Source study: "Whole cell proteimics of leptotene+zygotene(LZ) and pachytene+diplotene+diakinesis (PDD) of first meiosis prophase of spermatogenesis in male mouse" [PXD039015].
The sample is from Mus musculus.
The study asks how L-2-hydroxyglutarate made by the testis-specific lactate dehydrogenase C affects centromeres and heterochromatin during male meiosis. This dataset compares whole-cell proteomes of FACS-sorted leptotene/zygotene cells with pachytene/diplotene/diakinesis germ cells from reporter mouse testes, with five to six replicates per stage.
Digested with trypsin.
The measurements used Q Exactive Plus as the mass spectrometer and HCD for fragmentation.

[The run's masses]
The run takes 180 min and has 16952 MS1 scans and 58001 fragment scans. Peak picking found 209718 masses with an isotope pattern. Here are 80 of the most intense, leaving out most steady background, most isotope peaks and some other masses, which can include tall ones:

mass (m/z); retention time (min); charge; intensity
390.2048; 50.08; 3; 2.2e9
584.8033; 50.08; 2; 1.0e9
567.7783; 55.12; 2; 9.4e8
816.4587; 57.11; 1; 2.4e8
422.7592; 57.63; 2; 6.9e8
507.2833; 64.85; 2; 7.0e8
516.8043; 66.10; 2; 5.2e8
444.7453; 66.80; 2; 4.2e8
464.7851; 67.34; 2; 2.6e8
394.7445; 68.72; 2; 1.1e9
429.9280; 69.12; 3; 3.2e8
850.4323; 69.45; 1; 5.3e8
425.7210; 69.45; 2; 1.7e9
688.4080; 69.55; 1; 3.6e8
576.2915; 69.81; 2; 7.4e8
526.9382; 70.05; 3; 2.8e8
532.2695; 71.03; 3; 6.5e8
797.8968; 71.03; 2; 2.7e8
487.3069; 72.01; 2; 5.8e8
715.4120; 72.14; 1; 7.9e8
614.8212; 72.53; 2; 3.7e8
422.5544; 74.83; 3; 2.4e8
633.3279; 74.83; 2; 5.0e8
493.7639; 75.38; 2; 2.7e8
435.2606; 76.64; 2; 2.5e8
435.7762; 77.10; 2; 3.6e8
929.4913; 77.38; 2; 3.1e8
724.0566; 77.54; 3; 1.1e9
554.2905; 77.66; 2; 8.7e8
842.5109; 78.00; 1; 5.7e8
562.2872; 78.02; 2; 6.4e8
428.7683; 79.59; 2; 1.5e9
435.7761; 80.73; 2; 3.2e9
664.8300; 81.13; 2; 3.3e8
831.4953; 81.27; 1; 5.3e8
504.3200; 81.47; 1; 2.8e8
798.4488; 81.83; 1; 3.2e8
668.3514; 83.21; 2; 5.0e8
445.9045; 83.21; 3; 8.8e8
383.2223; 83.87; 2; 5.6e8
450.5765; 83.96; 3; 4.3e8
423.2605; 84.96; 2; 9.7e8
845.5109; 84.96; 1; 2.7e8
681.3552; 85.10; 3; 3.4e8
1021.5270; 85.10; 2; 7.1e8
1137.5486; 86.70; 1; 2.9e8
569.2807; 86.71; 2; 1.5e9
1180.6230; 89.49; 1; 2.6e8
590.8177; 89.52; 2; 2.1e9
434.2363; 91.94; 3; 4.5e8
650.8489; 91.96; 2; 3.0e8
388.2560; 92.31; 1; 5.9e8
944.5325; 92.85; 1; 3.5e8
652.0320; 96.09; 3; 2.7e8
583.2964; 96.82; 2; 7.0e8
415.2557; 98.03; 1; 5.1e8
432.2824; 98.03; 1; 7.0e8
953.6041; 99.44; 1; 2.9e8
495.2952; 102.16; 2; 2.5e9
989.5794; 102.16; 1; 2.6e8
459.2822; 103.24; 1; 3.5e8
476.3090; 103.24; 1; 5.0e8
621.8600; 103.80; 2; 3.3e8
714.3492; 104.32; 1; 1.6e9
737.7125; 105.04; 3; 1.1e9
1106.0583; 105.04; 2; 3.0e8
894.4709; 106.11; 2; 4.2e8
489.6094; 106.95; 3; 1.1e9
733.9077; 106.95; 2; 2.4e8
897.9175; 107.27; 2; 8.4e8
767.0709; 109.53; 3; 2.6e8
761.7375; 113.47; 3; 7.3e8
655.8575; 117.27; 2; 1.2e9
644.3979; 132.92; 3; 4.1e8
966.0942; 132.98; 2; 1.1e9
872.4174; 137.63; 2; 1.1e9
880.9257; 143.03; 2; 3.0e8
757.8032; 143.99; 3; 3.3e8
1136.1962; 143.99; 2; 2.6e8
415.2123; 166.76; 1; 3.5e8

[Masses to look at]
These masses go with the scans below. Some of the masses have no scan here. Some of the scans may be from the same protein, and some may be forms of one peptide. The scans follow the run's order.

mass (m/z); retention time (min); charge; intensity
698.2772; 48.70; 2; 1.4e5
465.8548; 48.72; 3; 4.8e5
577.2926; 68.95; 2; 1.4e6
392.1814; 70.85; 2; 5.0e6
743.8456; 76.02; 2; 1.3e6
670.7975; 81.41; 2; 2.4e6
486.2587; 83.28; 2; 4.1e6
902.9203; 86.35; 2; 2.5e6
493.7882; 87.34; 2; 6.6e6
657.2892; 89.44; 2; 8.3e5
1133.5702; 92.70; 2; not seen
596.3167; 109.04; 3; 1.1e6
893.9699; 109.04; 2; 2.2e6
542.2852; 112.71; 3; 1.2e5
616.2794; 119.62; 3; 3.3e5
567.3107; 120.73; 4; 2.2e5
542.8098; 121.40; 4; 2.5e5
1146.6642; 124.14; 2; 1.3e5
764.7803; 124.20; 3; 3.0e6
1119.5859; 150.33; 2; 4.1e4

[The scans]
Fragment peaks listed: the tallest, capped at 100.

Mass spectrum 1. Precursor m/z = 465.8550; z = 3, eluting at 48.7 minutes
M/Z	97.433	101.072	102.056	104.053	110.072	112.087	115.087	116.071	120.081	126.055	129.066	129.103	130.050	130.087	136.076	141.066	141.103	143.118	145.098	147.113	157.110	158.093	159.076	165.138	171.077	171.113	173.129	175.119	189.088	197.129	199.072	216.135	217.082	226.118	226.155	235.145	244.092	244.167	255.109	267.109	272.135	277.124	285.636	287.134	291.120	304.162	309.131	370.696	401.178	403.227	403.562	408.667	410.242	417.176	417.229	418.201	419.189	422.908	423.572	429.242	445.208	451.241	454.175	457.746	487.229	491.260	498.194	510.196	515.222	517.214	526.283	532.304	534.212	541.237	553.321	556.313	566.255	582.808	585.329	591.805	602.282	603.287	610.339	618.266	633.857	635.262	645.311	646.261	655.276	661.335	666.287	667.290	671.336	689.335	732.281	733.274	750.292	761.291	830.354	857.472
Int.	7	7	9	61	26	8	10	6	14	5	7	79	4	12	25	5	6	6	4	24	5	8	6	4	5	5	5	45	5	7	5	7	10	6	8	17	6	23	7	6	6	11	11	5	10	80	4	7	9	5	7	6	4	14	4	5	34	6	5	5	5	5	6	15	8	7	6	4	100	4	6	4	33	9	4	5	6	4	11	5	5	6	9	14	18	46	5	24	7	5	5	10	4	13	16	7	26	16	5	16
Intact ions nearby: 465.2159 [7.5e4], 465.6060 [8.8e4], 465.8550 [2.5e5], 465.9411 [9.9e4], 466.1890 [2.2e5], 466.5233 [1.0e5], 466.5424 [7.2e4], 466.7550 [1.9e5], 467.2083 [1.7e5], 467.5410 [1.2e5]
Match: DRENMDTDDER, probability 99%
Fragment matches: Imm-E (102.056), Imm-M (104.053), Imm-R-NH3 (112.087), y1-H2O (157.110), y1-NH3 (158.093), y1 (175.119), internal-DT-CO (189.088), internal-DT-H2O (199.072), internal-DT (217.082), internal-EN (244.092), b2-NH3 (255.109), b2 (272.135), y2-NH3 (287.134), y2 (304.162), y5-H2O++ (309.131), b3 (401.178), y3 (419.189), a4 (487.229), y8++ (498.194), b4 (515.222), y4 (534.212), a5 (618.266), y5 (635.262), b5 (646.261), y6-H2O (732.281), y6 (750.292), b6 (761.291)

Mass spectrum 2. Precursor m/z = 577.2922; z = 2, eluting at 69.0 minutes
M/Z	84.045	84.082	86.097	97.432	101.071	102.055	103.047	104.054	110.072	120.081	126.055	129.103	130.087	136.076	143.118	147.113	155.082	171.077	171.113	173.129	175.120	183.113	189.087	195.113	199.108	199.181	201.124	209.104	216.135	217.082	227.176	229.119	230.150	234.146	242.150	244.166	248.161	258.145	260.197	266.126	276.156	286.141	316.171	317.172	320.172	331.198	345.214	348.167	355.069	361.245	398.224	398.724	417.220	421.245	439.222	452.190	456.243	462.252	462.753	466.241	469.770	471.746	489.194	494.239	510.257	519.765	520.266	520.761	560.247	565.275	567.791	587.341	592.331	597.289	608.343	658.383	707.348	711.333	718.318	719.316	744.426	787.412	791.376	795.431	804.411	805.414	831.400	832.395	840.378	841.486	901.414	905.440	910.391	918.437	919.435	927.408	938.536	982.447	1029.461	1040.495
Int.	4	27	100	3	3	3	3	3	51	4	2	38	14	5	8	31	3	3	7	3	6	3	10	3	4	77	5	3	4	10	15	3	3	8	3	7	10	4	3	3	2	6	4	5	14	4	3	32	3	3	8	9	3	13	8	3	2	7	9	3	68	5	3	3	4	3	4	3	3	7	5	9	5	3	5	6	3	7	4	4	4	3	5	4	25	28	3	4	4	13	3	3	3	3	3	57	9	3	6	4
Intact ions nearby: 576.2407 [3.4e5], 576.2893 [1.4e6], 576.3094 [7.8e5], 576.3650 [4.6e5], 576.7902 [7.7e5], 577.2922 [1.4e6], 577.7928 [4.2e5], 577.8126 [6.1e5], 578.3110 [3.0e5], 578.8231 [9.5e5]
Match: LISENSAYEK, probability 99%
Fragment matches: Imm-E-H2O (84.045), Imm-K-NH3 (84.082), Imm-L/I (86.097), Imm-E (102.055), y1-H2O (129.103), y1-NH3 (130.087), Imm-Y (136.076), y1 (147.113), a2 (199.181), b2 (227.176), y2-H2O (258.145), y2 (276.156), y3 (439.222), y4 (510.257), y5 (597.289), y6 (711.333), y7 (840.378), y8 (927.408), y9 (1040.495)
Probably mixed in: SEPPTLAQPSK, charge 2, m/z 577.81; its peaks: b2 (217.082), y2 (234.146), y3 (331.198), y7 (744.426), y8 (841.486), y9 (938.536)

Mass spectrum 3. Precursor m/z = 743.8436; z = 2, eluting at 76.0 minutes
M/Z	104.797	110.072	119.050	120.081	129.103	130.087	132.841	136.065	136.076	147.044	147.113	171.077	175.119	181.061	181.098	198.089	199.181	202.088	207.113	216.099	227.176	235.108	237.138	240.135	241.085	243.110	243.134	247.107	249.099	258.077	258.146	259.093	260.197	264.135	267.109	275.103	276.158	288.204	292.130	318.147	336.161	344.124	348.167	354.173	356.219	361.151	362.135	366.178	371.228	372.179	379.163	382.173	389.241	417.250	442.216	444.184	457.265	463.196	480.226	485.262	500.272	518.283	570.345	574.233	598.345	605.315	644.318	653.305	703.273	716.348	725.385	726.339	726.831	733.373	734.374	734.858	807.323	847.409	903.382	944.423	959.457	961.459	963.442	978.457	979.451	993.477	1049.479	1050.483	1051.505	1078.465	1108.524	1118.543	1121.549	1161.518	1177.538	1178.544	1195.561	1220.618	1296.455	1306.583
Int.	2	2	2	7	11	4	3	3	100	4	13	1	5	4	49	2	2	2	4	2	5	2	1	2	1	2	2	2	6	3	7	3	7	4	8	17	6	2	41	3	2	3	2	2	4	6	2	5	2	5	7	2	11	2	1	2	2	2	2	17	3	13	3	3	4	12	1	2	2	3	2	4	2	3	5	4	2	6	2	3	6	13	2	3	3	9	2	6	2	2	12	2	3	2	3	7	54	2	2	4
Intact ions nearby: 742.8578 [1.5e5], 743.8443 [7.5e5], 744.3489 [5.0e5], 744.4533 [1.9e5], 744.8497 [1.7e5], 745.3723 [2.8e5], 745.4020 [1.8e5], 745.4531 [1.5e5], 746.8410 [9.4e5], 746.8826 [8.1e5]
Match: YQSFNNQSELEK, probability 90%
Fragment matches: Imm-F (120.081), y1-H2O (129.103), y1-NH3 (130.087), Imm-Y (136.076), y1 (147.113), internal-QS-H2O (198.089), internal-SF-CO (207.113), internal-QS (216.099), internal-SF (235.108), internal-NQ (243.110), internal-EL (243.134), y2-H2O (258.146), a2 (264.135), b2-NH3 (275.103), y2 (276.158), b2 (292.130), b3-H2O (361.151), b3-NH3 (362.135), y3-H2O (371.228), internal-ELE (372.179), b3 (379.163), y3 (389.241), internal-NNQS (444.184), internal-SFNN (463.196), y4-H2O (500.272), y4 (518.283), y5 (605.315), y11-H2O++ (653.305), y6-NH3 (716.348), y6 (733.373), y8 (961.459), y9 (1108.524), y10-NH3 (1178.544), y10 (1195.561), y11-NH3 (1306.583)

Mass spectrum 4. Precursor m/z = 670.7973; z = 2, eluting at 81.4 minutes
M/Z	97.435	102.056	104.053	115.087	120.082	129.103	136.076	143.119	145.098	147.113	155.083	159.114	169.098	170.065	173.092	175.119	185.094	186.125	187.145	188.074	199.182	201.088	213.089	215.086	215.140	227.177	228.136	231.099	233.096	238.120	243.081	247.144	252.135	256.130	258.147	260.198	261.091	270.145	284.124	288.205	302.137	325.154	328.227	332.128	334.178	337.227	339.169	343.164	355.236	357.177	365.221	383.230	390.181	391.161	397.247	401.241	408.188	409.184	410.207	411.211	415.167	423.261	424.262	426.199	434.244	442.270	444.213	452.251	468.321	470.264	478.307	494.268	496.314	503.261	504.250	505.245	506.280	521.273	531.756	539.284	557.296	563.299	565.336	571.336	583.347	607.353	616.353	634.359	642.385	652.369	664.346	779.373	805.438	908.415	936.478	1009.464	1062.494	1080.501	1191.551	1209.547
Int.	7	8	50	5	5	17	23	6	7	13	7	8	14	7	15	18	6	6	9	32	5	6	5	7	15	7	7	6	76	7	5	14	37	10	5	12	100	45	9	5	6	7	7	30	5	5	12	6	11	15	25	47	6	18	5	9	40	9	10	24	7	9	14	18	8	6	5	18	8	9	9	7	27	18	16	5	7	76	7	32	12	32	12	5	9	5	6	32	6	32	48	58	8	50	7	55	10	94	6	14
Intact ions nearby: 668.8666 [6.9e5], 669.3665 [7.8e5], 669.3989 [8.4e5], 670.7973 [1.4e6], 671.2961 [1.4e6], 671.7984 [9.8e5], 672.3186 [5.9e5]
Match: MEATEDTGSMLR, probability 99%
Fragment matches: Imm-E (102.056), Imm-M (104.053), y1 (175.119), a2 (233.096), b2-H2O (243.081), b2 (261.091), internal-EAT-H2O (284.124), y2 (288.205), internal-EAT (302.137), b3 (332.128), b4-H2O (415.167), y4 (506.280), y5 (563.299), y6 (664.346), y7 (779.373), y8 (908.415), y9 (1009.464), y10-H2O (1062.494), y10 (1080.501), y11 (1209.547)

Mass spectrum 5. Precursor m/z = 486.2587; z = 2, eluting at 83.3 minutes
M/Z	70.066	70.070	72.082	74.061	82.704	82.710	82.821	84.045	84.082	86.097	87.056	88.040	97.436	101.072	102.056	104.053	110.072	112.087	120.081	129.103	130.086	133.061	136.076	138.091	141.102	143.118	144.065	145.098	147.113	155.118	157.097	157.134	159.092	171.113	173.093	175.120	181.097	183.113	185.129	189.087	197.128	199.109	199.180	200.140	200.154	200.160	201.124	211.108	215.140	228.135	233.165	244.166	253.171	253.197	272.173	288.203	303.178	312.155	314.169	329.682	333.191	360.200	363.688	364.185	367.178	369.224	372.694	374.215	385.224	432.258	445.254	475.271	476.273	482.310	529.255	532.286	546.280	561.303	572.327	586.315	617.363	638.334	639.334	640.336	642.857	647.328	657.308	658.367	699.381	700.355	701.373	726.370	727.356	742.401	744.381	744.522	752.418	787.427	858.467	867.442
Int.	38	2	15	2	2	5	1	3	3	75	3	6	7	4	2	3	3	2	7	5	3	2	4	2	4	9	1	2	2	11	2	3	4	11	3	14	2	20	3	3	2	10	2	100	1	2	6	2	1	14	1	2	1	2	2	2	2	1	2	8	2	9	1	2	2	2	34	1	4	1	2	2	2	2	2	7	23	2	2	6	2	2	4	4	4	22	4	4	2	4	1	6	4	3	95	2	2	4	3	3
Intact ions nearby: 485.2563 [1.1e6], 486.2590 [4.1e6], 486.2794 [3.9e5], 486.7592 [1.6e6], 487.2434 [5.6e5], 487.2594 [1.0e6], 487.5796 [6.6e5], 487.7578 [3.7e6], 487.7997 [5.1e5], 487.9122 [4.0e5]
Match: NLPTWGQR, probability 99%
Fragment matches: Imm-P (70.066), Imm-T (74.061), Imm-Q-NH3 (84.045), Imm-L/I (86.097), a1 (87.056), Imm-Q (101.072), Imm-R-NH3 (112.087), Imm-W (159.092), internal-PT-CO (171.113), y1 (175.120), internal-PT-H2O (181.097), internal-PT (199.109), a2 (200.140), b2-NH3 (211.108), b2 (228.135), y2 (303.178), y3 (360.200), y6-H2O++ (363.688), y6-NH3++ (364.185), y6++ (372.694), y4-NH3 (529.255), y4 (546.280), y5 (647.328), y6-H2O (726.370), y6-NH3 (727.356), y6 (744.381)

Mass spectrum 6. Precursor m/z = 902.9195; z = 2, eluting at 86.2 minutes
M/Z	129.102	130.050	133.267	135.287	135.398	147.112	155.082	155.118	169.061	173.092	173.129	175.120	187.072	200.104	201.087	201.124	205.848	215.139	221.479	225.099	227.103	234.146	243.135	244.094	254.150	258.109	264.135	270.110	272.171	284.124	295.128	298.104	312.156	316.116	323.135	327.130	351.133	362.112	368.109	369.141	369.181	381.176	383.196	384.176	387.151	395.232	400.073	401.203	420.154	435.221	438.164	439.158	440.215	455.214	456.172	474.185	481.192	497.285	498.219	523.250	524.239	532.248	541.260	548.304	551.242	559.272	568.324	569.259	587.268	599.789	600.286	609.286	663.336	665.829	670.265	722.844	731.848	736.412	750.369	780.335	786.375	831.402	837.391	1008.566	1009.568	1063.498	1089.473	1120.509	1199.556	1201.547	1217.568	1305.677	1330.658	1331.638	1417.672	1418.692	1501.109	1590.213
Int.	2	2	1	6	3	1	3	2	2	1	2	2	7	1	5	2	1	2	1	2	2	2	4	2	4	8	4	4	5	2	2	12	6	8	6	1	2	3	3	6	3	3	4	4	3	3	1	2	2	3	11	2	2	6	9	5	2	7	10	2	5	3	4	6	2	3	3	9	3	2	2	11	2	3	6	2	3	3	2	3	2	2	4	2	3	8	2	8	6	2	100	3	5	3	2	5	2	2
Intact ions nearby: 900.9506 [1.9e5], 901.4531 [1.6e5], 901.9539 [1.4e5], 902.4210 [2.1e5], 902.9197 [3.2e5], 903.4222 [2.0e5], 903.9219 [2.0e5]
Match: EGEASLPGPESSDLGSGSK at M+1, probability 99%
Fragment matches: y1-H2O (129.102), y1 (147.112), internal-PG (155.082), b2-H2O (169.061), internal-EA-CO (173.092), internal-SL-CO (173.129), b2 (187.072), internal-EA (201.087), internal-SL (201.124), internal-PE (227.103), y2 (234.146), internal-GEA (258.109), internal-GPE (284.124), b3-H2O (298.104), b3 (316.116), b4-H2O (369.141), internal-PGPE (381.176), b4 (387.151), internal-EASL (401.203), y5 (435.221), b5-H2O (456.172), b5 (474.185), y11-H2O++ (523.250), y11++ (532.248), y6 (548.304), a6 (559.272), b6-H2O (569.259), b6 (587.268), y13-H2O++ (600.286), y13++ (609.286), y7 (663.336), y14++ (665.829), y8 (750.369), y9 (837.391), y11 (1063.498), y12 (1120.509), y13-H2O (1199.556), y13 (1217.568), y14 (1330.658), y15 (1417.672)

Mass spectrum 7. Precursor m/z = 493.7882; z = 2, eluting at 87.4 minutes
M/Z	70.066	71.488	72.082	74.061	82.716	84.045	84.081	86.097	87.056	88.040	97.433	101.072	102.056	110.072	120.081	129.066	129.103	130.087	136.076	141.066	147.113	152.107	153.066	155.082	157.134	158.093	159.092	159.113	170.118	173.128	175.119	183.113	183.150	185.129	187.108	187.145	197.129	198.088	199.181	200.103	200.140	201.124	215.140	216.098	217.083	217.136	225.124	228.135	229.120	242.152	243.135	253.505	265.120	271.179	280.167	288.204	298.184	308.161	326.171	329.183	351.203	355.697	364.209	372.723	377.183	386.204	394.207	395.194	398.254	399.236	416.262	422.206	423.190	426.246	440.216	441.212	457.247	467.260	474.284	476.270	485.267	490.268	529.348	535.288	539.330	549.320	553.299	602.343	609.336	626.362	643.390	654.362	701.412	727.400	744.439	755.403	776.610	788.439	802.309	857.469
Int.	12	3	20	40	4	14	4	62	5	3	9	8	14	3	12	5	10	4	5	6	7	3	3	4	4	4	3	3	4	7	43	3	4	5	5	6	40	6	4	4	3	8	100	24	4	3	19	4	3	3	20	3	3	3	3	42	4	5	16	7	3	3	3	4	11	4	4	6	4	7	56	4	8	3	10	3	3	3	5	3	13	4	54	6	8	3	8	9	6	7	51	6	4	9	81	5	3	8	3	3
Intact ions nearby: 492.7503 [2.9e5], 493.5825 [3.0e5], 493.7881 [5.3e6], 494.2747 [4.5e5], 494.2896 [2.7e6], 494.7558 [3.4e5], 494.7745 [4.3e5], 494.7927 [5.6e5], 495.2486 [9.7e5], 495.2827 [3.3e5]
Match: ELTNLQLR, probability 99%
Fragment matches: Imm-T (74.061), Imm-E-H2O (84.045), Imm-L/I (86.097), Imm-N (87.056), Imm-Q (101.072), a1 (102.056), y1-NH3 (158.093), y1 (175.119), internal-TN-H2O (198.088), internal-NL-CO (200.140), a2 (215.140), internal-TN (216.098), b2-H2O (225.124), internal-NL (228.135), internal-LQ (242.152), b2 (243.135), y2-NH3 (271.179), y2 (288.204), b3-H2O (326.171), internal-LTN (329.183), y6-NH3++ (364.209), y6++ (372.723), y3-H2O (398.254), y3-NH3 (399.236), y3 (416.262), b4-H2O (440.216), y4 (529.348), b5-H2O (553.299), y5-NH3 (626.362), y5 (643.390), y6 (744.439)

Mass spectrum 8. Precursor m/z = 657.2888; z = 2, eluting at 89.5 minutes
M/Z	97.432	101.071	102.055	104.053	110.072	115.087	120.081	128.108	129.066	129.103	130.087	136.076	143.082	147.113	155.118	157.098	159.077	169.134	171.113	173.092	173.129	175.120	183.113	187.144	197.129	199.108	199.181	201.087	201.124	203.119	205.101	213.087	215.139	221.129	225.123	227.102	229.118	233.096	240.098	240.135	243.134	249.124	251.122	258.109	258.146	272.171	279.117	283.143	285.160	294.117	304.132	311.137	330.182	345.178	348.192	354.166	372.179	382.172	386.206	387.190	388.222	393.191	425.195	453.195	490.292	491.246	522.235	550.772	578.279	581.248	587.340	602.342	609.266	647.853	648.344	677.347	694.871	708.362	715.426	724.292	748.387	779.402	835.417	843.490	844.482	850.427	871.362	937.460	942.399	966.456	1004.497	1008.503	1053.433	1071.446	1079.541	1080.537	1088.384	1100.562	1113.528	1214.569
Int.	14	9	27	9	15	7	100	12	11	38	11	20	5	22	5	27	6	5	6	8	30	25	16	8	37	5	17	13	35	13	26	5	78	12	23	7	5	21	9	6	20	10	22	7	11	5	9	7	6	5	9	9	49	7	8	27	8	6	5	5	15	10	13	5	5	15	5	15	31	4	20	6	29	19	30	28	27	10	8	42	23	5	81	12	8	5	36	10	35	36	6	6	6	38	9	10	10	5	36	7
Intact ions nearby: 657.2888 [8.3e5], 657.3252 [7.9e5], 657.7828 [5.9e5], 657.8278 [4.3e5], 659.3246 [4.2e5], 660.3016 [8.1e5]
Match: EIEAFDSESMR, probability 99%
Fragment matches: a1 (102.055), Imm-M (104.053), Imm-F (120.081), y1 (175.120), a2 (215.139), b2-H2O (225.123), b2 (243.134), b3-H2O (354.166), b3 (372.179), y3 (393.191), y4 (522.235), y5 (609.266), y6 (724.292), y7 (871.362), y8 (942.399), y9-H2O (1053.433), y9 (1071.446)

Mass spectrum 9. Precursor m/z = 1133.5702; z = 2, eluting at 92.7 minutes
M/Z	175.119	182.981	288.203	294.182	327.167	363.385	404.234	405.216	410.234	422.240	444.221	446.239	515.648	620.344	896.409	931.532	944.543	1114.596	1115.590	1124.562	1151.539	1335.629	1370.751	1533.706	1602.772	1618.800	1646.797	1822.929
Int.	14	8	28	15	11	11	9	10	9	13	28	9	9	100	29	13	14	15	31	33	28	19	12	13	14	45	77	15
Match: EASRPPEEPSAPSPTLPTQFK, probability 90%
Fragment matches: y2 (294.182), internal-PTQ (327.167), y3-NH3 (405.216), y3 (422.240), b4 (444.221), y5 (620.344), b8 (896.409), y8 (931.532), y10 (1115.590), prec-H2O++ (1124.562), b11 (1151.539), b13 (1335.629), y13 (1370.751), b15 (1533.706), a16 (1618.800), b16 (1646.797), y17 (1822.929)

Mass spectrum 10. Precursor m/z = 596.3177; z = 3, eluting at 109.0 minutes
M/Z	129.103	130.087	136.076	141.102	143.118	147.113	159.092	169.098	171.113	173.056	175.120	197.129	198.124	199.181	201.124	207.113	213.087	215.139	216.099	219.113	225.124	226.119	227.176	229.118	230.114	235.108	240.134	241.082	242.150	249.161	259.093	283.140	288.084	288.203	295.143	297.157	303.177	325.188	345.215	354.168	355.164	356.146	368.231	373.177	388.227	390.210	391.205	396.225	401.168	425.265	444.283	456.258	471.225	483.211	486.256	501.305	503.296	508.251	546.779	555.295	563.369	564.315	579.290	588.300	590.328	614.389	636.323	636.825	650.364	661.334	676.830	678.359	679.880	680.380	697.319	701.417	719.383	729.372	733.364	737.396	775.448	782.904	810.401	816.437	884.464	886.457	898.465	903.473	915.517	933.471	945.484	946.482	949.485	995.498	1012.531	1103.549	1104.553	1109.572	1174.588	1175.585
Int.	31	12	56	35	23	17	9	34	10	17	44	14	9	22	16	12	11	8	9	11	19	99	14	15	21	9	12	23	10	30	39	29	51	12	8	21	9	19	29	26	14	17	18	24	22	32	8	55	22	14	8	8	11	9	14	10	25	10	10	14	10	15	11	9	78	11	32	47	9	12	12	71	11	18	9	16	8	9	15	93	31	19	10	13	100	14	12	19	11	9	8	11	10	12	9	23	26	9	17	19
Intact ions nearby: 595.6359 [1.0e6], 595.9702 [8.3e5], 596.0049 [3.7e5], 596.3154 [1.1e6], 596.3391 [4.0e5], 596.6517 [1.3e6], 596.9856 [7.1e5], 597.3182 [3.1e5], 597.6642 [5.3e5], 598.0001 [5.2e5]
Match: APQVPANPQFFSLSQR, probability 99%
Fragment matches: a2 (141.102), b2 (169.098), y1 (175.120), internal-PAN (283.140), b3 (297.157), y2 (303.177), internal-PQV (325.188), a4 (368.231), y3 (390.210), b4 (396.225), y4 (503.296), internal-PANPQ (508.251), y9-NH3++ (546.779), y9++ (555.295), b6 (564.315), y5 (590.328), a7 (650.364), b7-NH3 (661.334), b7 (678.359), y6-H2O (719.383), y6 (737.396), y7 (884.464), b9 (903.473), y8-NH3 (995.498), y8 (1012.531), y9 (1109.572)

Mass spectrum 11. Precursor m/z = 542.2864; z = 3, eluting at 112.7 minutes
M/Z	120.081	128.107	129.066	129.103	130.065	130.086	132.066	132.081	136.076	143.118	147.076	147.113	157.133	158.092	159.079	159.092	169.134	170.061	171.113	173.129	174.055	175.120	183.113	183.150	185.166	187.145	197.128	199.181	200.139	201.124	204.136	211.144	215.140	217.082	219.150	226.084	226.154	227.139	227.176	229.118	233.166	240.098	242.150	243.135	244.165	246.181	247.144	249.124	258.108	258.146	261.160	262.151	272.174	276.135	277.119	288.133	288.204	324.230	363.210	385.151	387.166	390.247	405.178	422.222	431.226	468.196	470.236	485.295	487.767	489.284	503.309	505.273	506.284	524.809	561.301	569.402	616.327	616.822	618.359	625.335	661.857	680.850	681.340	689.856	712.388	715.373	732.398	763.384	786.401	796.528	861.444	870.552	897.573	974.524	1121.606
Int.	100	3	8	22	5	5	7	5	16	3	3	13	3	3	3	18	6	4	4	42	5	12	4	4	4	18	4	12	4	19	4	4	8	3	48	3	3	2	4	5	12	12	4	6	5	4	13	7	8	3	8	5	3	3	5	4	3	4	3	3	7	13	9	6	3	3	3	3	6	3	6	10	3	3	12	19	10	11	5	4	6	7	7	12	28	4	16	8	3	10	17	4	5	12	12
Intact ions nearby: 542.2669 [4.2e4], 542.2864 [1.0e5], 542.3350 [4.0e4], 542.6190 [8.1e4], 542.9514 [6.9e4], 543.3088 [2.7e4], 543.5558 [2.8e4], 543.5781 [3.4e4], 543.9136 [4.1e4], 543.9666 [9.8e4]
Match: VFEQFLENLDKSR, probability 99%
Fragment matches: Imm-F (120.081), y1-NH3 (158.092), y1 (175.120), internal-LD-CO (201.124), internal-LE-CO (215.140), a2 (219.150), internal-LD (229.118), internal-FL-CO (233.166), internal-EQ-H2O (240.098), internal-LE (243.135), b2 (247.144), internal-FE-CO (249.124), internal-EQ (258.108), internal-FL (261.160), y2 (262.151), internal-QF (276.135), internal-FE (277.119), internal-FEQ-H2O (387.166), y3 (390.247), internal-FEQ (405.178), y7-H2O++ (422.222), y7++ (431.226), y8++ (487.767), y4 (505.273), y9++ (561.301), y10-H2O++ (616.327), y10-NH3++ (616.822), y5 (618.359), y10++ (625.335), y11-H2O++ (680.850), y11-NH3++ (681.340), y11++ (689.856), y6-NH3 (715.373), y6 (732.398), y12++ (763.384), y7 (861.444), y8 (974.524), y9 (1121.606)

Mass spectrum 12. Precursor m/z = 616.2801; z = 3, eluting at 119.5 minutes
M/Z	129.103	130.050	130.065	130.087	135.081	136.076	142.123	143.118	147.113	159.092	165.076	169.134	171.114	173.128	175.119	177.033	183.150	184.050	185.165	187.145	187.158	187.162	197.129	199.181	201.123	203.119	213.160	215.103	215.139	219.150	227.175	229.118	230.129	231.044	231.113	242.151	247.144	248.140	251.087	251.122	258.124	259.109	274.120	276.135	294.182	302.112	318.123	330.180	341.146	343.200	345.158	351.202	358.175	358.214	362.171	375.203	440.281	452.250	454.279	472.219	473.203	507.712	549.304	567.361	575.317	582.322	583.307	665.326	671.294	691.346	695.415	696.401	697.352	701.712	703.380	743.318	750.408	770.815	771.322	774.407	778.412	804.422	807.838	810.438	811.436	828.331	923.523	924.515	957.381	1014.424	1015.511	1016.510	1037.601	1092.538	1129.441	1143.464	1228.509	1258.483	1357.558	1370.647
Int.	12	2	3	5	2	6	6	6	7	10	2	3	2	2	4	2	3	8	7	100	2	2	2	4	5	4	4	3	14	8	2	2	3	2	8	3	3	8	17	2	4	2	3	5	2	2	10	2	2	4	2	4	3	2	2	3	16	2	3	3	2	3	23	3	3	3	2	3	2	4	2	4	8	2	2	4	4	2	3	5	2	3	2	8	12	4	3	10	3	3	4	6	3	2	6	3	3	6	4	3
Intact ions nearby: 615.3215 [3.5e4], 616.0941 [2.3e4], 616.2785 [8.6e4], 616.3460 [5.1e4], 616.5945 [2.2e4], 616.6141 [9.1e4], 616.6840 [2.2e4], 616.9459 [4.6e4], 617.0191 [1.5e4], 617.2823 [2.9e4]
Match: unknown

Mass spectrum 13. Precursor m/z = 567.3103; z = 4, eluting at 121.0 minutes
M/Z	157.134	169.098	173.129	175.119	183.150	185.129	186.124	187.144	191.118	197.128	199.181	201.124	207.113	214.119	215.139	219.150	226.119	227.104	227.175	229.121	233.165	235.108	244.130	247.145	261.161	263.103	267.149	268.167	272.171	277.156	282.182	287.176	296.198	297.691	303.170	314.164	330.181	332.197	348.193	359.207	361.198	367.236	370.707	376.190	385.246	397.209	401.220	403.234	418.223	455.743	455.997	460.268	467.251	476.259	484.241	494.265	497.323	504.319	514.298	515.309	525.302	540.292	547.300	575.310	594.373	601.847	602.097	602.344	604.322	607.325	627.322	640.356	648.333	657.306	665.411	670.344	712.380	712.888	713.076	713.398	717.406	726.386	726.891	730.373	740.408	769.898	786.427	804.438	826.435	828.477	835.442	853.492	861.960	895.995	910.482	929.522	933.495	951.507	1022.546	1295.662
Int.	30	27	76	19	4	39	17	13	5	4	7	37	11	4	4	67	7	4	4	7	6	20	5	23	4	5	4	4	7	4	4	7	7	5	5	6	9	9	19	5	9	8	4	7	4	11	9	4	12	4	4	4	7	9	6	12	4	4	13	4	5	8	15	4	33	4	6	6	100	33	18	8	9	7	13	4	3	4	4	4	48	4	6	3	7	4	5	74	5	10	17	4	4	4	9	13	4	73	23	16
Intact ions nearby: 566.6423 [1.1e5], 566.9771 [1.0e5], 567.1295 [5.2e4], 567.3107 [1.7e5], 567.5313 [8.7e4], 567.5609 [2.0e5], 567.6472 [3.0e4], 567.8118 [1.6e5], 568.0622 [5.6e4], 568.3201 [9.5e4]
Match: SLFVPALDKPETDLLSHLDR, probability 99%
Fragment matches: a2 (173.129), y1 (175.119), b2 (201.124), internal-VPA (268.167), internal-PAL (282.182), y5++ (314.164), b3-H2O (330.181), b3 (348.193), y6++ (370.707), internal-PALD (397.209), y3 (403.234), internal-PALDK (525.302), y4 (540.292), y16+++ (607.325), y5 (627.322), y17+++ (640.356), y11++ (648.333), y12++ (712.380), y6 (740.408), y13++ (769.898), y14++ (826.435), y7 (853.492), y15++ (861.960), y16++ (910.482), y11 (1295.662)
Probably mixed in: VFLDFFTYAPPKPR, charge 3, m/z 566.64; its peaks: b2 (247.145), y2 (272.171), y4 (497.323), y5 (594.373), y6 (665.411), y7 (828.477), y8 (929.522)

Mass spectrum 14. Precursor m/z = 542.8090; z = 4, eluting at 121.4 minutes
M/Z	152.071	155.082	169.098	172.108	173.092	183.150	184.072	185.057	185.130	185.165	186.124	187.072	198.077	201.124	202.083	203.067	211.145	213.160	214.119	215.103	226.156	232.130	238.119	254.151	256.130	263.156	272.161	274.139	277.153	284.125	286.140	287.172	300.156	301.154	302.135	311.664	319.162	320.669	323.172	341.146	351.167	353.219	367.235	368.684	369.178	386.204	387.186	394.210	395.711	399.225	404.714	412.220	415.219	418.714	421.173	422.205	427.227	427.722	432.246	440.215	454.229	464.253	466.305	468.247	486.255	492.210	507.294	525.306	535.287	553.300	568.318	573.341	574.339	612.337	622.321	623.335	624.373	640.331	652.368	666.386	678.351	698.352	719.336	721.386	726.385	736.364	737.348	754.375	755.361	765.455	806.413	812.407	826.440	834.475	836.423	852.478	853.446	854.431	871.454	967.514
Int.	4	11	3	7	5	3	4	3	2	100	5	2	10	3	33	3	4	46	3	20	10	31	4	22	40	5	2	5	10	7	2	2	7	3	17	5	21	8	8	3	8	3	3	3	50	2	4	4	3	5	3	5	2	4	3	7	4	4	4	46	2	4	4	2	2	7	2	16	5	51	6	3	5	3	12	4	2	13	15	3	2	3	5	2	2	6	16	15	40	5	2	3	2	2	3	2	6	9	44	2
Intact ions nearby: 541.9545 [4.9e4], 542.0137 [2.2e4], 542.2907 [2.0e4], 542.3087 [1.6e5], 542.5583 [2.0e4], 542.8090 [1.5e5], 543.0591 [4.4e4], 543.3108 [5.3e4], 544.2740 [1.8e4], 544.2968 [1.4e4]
Match: unassigned

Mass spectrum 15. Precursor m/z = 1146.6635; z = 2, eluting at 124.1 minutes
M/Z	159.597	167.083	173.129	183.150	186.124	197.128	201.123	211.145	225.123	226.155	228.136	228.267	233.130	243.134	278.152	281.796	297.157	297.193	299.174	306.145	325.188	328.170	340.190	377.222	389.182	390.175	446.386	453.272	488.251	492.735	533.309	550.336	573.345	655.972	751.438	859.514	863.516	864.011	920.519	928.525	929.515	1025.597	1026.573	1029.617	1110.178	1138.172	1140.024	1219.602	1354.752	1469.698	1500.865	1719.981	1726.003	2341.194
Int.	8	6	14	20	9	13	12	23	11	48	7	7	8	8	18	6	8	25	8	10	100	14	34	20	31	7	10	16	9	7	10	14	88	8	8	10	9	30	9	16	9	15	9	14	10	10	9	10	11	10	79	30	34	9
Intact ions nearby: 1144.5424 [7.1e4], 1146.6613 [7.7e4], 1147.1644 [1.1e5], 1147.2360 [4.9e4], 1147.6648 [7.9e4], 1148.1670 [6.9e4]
Match: [Acetyl]-SLPLNPKPFLNGLTGKPVMVK, probability 90%
Fragment matches: b2-H2O (225.123), b2 (243.134), internal-PLN (325.188), internal-PVM (328.170), b3 (340.190), y3 (377.222), b4 (453.272), internal-PLNPK (550.336), y5 (573.345), y8 (859.514), y16++ (863.516), y17++ (920.519), y19++ (1025.597), y10 (1029.617), y14 (1500.865), b16 (1719.981), y16 (1726.003)

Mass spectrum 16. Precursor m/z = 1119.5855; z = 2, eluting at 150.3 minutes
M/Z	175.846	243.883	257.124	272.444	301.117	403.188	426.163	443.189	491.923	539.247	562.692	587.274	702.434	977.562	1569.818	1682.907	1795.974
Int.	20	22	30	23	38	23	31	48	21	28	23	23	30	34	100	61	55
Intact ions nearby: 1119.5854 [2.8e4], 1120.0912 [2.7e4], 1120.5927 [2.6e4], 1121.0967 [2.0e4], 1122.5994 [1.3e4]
Match: DANAALLSNYEVFQLLTDLK, probability 90%
Fragment matches: internal-ANA (257.124), b3 (301.117), b5-NH3 (426.163), b5 (443.189), b6-NH3 (539.247), y6 (702.434), y8 (977.562), y13 (1569.818), y14 (1682.907), y15 (1795.974)

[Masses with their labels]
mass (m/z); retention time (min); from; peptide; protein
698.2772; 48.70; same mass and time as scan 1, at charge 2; DRENMDTDDER; Nmd3
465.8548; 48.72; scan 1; DRENMDTDDER; Nmd3
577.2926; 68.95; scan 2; LISENSAYEK; Chaf1a
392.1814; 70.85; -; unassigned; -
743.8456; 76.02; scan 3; YQSFNNQSELEK; Prim1
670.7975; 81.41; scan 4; MEATEDTGSMLR; Uncharacterized protein (Q8BZY1)
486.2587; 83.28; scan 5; NLPTWGQR; Uncharacterized protein (Q8BZY1)
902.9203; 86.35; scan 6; EGEASLPGPESSDLGSGSK at M+1; Uncharacterized protein (Q8BZY1)
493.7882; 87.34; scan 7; ELTNLQLR; Uncharacterized protein (Q8BZY1)
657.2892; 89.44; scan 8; EIEAFDSESMR; Taok1
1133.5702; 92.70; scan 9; EASRPPEEPSAPSPTLPTQFK; Nelfa
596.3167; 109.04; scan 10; APQVPANPQFFSLSQR; Uncharacterized protein (Q8BZY1)
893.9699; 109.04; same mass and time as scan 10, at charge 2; APQVPANPQFFSLSQR; Uncharacterized protein (Q8BZY1)
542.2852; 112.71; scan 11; VFEQFLENLDKSR; Prim1
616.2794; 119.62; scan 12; unassigned; -
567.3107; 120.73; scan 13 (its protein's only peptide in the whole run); SLFVPALDKPETDLLSHLDR; Dusp12 (rests on one peptide)
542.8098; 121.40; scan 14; unassigned; -
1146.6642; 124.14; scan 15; [Acetyl]-SLPLNPKPFLNGLTGKPVMVK; Snrpf
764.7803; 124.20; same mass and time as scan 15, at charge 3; [Acetyl]-SLPLNPKPFLNGLTGKPVMVK; Snrpf
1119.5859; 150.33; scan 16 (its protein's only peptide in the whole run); DANAALLSNYEVFQLLTDLK; Crcp (rests on one peptide)

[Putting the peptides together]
- Scans 3 and 11: 2 peptides of DNA primase small subunit (Prim1, P20664). These scans cover residues 57-68 and 391-403 of its 417 residues.
- Scans 4, 5, 6, 7 and 10: 5 peptides of Uncharacterized protein (8030474K03Rik, Q8BZY1). These scans cover residues 102-132, 166-173, 400-407 and 504-519 of its 578 residues.